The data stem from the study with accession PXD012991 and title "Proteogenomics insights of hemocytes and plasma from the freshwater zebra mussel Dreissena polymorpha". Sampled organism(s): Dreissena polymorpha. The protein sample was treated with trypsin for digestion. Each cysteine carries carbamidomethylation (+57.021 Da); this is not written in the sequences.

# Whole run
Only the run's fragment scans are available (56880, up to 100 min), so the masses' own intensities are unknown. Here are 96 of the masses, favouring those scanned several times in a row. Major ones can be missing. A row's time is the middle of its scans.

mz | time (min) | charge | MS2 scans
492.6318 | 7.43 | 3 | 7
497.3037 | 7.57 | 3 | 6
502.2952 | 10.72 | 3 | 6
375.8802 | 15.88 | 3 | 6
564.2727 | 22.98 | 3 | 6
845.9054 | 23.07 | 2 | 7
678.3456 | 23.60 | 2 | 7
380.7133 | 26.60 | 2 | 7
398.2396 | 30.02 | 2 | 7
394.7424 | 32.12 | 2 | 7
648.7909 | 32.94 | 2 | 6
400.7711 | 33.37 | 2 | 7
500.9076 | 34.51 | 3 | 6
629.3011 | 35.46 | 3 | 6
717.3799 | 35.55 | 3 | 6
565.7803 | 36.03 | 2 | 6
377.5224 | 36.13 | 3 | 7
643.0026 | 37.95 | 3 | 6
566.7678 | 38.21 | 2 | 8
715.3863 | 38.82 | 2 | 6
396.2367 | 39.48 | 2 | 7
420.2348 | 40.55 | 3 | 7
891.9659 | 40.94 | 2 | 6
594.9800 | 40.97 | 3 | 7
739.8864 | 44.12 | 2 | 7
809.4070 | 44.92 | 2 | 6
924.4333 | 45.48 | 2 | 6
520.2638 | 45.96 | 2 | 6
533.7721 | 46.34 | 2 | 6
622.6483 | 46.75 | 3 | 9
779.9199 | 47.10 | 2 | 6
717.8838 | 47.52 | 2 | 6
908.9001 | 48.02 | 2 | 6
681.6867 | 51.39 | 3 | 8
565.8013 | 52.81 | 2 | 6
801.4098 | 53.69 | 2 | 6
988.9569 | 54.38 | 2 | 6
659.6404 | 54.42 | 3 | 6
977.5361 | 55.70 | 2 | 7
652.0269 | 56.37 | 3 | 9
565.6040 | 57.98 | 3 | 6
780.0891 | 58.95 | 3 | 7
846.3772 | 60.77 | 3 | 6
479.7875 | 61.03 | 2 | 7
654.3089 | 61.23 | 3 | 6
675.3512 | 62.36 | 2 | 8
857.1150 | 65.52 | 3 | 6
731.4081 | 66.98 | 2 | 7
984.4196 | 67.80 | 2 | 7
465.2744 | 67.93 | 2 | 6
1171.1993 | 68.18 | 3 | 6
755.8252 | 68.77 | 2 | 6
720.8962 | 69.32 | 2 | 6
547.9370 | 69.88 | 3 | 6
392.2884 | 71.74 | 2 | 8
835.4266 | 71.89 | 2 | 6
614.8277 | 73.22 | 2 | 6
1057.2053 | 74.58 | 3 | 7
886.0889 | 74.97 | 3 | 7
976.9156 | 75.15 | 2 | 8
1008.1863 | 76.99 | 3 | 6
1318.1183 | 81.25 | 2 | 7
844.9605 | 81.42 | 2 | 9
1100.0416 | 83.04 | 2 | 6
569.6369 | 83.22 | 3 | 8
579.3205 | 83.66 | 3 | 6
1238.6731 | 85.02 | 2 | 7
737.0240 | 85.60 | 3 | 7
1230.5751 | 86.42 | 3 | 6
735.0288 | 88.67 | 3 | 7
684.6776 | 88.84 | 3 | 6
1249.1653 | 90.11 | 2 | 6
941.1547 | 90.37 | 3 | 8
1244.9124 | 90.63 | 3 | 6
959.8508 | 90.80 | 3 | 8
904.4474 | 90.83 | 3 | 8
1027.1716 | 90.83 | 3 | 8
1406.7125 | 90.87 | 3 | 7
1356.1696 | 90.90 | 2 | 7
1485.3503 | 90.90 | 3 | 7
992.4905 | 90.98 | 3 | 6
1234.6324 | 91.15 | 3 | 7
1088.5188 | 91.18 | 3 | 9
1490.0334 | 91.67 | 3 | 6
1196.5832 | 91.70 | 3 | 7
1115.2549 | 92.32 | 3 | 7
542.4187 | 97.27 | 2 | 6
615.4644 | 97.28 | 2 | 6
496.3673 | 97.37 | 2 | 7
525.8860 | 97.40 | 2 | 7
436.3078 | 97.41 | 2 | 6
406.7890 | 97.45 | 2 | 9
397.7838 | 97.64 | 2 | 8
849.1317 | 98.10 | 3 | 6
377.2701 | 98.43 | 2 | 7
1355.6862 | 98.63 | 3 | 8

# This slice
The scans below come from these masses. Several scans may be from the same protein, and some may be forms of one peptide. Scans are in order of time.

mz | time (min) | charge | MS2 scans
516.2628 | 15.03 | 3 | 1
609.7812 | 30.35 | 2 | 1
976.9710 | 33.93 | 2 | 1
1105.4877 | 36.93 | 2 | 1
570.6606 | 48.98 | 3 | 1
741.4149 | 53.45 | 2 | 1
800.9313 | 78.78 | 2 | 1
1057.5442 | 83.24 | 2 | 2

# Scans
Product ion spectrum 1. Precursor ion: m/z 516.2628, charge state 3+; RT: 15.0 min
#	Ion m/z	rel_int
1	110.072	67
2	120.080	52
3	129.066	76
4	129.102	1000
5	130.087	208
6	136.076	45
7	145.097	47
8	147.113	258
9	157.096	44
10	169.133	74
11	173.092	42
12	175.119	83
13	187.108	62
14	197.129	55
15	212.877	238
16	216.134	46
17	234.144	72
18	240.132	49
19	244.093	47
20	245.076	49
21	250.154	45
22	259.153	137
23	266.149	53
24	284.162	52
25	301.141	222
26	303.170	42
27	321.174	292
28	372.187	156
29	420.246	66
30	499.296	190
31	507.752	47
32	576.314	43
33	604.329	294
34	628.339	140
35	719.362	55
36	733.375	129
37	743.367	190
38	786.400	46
Peptide call: RKVDEDAESPVSSK (very strong)
From: RRM domain-containing protein (DPMN_179867, A0A9D4EFV6)
Labelled peaks:
y1-H2O 129.10
y1-NH3 130.09
y1 147.11
internal-PV-CO 169.13
internal-VS 187.11
internal-PV 197.13
y2-H2O 216.13
y2 234.14
internal-DE 245.08
b4++ 250.15
y5++ 259.15
internal-SPV-H2O 266.15
internal-SPV 284.16
y3-H2O 303.17
y3 321.17
b6++ 372.19
y4 420.25
b4 499.30
y6 604.33
b5 628.34
y7 733.38
b6 743.37
y8-H2O 786.40

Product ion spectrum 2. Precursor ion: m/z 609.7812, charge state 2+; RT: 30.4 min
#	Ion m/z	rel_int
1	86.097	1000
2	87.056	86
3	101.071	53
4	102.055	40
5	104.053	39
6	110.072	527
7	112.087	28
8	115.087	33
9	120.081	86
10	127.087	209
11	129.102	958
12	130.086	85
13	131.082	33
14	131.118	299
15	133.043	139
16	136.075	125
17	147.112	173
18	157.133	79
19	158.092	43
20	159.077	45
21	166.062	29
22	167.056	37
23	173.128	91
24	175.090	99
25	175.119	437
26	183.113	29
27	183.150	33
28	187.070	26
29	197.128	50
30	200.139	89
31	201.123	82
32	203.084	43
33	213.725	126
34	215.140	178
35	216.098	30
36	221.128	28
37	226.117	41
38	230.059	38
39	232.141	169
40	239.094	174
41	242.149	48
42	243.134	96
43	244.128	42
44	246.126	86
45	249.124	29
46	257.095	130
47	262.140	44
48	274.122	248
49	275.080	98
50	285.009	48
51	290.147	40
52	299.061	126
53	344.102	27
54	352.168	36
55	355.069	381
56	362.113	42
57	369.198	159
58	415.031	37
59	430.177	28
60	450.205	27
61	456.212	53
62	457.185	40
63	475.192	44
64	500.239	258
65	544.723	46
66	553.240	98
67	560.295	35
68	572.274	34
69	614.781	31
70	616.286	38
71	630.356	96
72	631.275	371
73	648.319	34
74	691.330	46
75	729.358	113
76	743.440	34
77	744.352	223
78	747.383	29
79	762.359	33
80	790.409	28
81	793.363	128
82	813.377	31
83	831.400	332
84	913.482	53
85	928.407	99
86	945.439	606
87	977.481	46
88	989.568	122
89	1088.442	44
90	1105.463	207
Peptide call: ICNSLMMHGR (very strong)
From: Small ribosomal subunit protein uS7 domain-containing protein (DPMN_147819, A0A9D4F8X7)
Labelled peaks:
imm(L/I) 86.10
imm(N) 87.06
imm(M) 104.05
imm(H) 110.07
imm(R-NH3) 112.09
imm(C(cam)) 133.04
y1-NH3 158.09
internal-SL-CO 173.13
y1 175.12
internal-SL-H2O 183.11
internal-SL 201.12
y2 232.14
a2 246.13
b2 274.12
internal-CN 275.08
internal-CNS-H2O 344.10
y3-NH3 352.17
internal-CNS 362.11
y3 369.20
b4-H2O 457.19
b4 475.19
y4 500.24
y9-NH3++ 544.72
y9++ 553.24
y5 631.28
y6 744.35
y7-H2O 813.38
y7 831.40
y8-NH3 928.41
y8 945.44
y9-NH3 1088.44
y9 1105.46

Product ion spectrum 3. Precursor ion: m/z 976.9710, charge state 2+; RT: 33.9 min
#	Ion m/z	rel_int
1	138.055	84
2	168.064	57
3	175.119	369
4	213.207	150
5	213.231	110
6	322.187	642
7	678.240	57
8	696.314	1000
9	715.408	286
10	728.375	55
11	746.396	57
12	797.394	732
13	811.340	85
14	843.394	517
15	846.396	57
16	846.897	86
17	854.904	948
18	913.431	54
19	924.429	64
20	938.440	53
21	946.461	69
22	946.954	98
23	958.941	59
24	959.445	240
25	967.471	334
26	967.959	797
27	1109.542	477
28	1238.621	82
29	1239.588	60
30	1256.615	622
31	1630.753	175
Peptide call: unassigned

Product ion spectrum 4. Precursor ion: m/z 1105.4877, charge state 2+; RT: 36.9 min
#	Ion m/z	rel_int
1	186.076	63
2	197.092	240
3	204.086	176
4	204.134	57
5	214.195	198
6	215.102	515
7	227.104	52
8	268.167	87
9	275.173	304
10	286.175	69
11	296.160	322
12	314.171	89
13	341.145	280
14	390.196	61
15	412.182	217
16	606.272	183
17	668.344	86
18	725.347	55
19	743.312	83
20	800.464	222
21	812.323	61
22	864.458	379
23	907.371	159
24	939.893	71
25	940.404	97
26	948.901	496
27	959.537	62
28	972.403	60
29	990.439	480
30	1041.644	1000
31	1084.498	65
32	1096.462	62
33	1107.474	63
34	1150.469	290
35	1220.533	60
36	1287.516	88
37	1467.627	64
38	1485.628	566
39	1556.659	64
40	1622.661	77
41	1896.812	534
Peptide call: [+42.0106]-ATVPENAPTHCPGTESEDAGK (very strong)
From: Uncharacterized protein (DPMN_034402, A0A9D4M6T8)
Labelled peaks:
b2-H2O 197.09
y2 204.13
b2 215.10
internal-PE 227.10
y3 275.17
a3 286.18
b3-H2O 296.16
b3 314.17
internal-PEN 341.15
y4 390.20
internal-PENA 412.18
y6 606.27
b7 725.35
y14++ 743.31
y18-H2O++ 939.89
y18-NH3++ 940.40
y18++ 948.90
y10 990.44
y11 1150.47
b11 1220.53
y12 1287.52
y14-H2O 1467.63
y14 1485.63
y15 1556.66
y18 1896.81

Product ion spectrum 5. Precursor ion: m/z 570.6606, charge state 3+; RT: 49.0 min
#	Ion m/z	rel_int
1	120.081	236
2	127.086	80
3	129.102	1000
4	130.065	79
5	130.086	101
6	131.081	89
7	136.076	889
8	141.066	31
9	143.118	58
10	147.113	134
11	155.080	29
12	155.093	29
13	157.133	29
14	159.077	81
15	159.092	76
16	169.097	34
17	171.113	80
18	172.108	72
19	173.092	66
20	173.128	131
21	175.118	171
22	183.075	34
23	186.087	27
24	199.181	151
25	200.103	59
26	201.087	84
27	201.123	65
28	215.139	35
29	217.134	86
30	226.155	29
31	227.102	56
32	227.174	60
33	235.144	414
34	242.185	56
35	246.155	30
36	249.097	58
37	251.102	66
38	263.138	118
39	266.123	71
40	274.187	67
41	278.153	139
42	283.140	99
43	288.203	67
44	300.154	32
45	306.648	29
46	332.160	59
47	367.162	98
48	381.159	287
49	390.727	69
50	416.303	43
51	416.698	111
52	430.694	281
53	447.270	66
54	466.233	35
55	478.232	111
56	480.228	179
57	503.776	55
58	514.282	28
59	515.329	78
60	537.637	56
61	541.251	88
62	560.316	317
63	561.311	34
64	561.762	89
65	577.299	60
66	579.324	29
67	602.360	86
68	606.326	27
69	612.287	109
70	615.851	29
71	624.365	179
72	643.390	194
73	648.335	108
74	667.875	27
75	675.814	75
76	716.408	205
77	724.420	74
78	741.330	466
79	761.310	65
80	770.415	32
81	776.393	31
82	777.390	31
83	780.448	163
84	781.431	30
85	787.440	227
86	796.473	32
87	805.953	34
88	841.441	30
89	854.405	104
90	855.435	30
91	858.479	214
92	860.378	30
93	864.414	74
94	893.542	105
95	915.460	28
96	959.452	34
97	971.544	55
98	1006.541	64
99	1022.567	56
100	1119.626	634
Peptide call: VYSIKPELHQNLRL (very strong)
From: V-type proton ATPase subunit G (DPMN_153134, A0A9D4FIW9)
Labelled peaks:
imm(Y) 136.08
a2 235.14
b2 263.14
y2 288.20
b3-H2O 332.16
y6++ 390.73
y7++ 447.27
y4 515.33
y13+++ 537.64
y9++ 560.32
y10-NH3++ 615.85
y10++ 624.37
y5 643.39
y12++ 724.42
y6 780.45
b13-NH3++ 781.43
y13++ 805.95
y7 893.54
y8 1022.57
y9 1119.63
Looks chimeric with: HQGFAAELAANADRLK, 3+, precursor 571.30. Ions: y1 147.11, b2 266.12, b5 541.25, y5 602.36, b6 612.29, y6 716.41, b7 741.33, y7 787.44, y8 858.48

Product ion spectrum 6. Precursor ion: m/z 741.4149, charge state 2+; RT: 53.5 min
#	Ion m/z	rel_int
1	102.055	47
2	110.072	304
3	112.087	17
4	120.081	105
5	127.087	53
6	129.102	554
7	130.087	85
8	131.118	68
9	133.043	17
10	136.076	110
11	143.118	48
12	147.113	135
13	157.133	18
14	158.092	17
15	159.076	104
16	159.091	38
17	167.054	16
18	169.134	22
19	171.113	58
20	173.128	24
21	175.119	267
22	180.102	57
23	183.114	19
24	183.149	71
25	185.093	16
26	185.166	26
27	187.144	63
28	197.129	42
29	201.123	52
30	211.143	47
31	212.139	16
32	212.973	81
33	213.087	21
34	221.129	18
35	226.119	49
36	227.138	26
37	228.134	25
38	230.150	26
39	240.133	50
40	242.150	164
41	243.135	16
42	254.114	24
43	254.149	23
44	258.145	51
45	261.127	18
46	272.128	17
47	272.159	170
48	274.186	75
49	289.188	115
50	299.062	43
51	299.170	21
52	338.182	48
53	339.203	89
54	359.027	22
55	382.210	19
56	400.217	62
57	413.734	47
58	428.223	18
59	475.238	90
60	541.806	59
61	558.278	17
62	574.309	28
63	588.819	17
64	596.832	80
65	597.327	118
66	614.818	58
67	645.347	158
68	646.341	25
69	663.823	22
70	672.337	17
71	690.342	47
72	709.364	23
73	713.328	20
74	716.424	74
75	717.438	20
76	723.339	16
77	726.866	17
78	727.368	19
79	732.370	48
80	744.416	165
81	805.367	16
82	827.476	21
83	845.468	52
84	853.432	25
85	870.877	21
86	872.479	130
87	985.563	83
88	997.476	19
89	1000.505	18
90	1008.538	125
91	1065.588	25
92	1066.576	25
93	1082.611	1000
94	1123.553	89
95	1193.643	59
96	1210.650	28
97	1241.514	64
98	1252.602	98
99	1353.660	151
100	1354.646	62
Peptide call: TGLQPLQVAVHYR (very strong)
From: Uncharacterized protein (DPMN_097146, A0A9D4LAK5)
Labelled peaks:
imm(H) 110.07
imm(R-NH3) 112.09
imm(Y) 136.08
internal-GL-CO 143.12
y1-NH3 158.09
b2 159.08
internal-GL 171.11
y1 175.12
internal-PL-CO 183.15
internal-PL 211.14
internal-QP 226.12
internal-QV 228.13
internal-LQ 242.15
b3-H2O 254.15
b3 272.16
internal-GLQ 299.17
y2 338.18
internal-LQP 339.20
b4-H2O 382.21
b4 400.22
y7-NH3++ 428.22
y3 475.24
y9++ 541.81
y4 574.31
y10-NH3++ 597.33
y5 645.35
y6 744.42
y7 872.48
y8 985.56
y9-NH3 1065.59
y9 1082.61
y10-NH3 1193.64
y10 1210.65

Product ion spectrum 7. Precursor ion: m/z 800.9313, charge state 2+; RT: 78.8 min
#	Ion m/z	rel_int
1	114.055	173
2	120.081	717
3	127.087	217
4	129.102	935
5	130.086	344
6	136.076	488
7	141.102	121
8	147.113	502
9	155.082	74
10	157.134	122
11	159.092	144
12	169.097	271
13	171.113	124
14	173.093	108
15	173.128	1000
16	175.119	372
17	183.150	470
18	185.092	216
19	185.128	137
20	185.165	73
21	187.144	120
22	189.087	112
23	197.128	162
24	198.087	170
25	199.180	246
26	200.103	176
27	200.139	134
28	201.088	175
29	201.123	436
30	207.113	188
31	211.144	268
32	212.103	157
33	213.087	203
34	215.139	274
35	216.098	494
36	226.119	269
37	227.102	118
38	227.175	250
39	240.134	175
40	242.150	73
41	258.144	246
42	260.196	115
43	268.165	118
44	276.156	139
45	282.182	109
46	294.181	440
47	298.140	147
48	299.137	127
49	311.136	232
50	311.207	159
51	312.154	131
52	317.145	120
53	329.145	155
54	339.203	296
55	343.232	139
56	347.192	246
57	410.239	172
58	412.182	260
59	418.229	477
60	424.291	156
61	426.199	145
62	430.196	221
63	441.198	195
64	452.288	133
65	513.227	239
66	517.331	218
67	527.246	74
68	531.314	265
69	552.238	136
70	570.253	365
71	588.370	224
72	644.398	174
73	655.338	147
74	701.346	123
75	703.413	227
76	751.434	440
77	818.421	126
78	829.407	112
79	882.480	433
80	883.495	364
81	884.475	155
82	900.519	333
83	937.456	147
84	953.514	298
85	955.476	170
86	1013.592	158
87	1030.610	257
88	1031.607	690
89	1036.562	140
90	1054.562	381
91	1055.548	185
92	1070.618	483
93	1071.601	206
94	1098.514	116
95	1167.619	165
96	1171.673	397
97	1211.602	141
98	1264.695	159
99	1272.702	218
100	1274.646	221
Peptide call: [+42.0106]-ASQTTGIQQLLAAEK (very strong)
From: V-type proton ATPase subunit G (DPMN_153134, A0A9D4FIW9)
Labelled peaks:
b1 114.06
y1-H2O 129.10
y1-NH3 130.09
y1 147.11
a2 173.09
b2 201.09
y2-H2O 258.14
y2 276.16
internal-SQT-H2O 299.14
b3-H2O 311.14
internal-SQT 317.15
b3 329.15
y3 347.19
b4-H2O 412.18
y4 418.23
b4 430.20
b5-H2O 513.23
y5 531.31
b6-H2O 570.25
y6 644.40
b7 701.35
b8 829.41
y8-NH3 883.50
y8 900.52
y9 1013.59
y10 1070.62
y11 1171.67
y12 1272.70

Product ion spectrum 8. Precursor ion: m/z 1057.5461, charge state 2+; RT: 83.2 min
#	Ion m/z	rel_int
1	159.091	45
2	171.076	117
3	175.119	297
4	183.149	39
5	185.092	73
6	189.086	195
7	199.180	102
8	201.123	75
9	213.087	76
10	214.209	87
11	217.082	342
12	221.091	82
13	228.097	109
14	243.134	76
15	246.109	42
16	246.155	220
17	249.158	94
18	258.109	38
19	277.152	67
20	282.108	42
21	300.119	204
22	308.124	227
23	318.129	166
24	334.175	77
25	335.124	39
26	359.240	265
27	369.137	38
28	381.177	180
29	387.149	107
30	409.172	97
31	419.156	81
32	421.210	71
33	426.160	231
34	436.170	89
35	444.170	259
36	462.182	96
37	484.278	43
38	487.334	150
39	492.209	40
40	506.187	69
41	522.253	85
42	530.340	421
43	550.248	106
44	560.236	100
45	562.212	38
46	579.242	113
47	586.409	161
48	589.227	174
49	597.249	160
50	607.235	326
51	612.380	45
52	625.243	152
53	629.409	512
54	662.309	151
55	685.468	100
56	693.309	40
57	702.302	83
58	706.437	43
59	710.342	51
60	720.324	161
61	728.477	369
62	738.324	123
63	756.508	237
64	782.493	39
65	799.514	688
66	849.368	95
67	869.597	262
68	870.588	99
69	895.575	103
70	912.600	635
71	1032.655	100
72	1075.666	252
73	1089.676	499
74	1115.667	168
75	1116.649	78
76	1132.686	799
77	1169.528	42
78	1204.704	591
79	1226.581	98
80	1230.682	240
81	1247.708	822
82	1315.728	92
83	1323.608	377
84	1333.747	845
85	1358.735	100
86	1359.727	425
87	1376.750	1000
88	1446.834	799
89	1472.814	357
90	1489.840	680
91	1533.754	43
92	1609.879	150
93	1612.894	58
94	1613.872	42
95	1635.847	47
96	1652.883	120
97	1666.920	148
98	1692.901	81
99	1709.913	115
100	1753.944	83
Peptide call: unassigned

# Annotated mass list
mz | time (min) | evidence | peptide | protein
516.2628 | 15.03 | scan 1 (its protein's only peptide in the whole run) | RKVDEDAESPVSSK | RRM domain-containing protein (A0A9D4EFV6) (rests on one peptide)
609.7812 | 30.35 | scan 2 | ICNSLMMHGR | Small ribosomal subunit protein uS7 domain-containing protein (A0A9D4F8X7)
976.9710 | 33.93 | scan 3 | no label | -
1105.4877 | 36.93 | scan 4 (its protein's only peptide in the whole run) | [+42.0106]-ATVPENAPTHCPGTESEDAGK | Uncharacterized protein (A0A9D4M6T8) (rests on one peptide)
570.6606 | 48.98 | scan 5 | VYSIKPELHQNLRL | V-type proton ATPase subunit G (A0A9D4FIW9)
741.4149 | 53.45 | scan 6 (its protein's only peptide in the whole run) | TGLQPLQVAVHYR | Uncharacterized protein (A0A9D4LAK5) (rests on one peptide)
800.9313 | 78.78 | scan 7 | [+42.0106]-ASQTTGIQQLLAAEK | V-type proton ATPase subunit G (A0A9D4FIW9)
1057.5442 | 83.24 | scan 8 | no label | -

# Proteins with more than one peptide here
- Scans 5 and 7: 2 peptides of V-type proton ATPase subunit G (DPMN_153134, A0A9D4FIW9). These scans cover residues 2-16 and 103-116 of its 116 residues.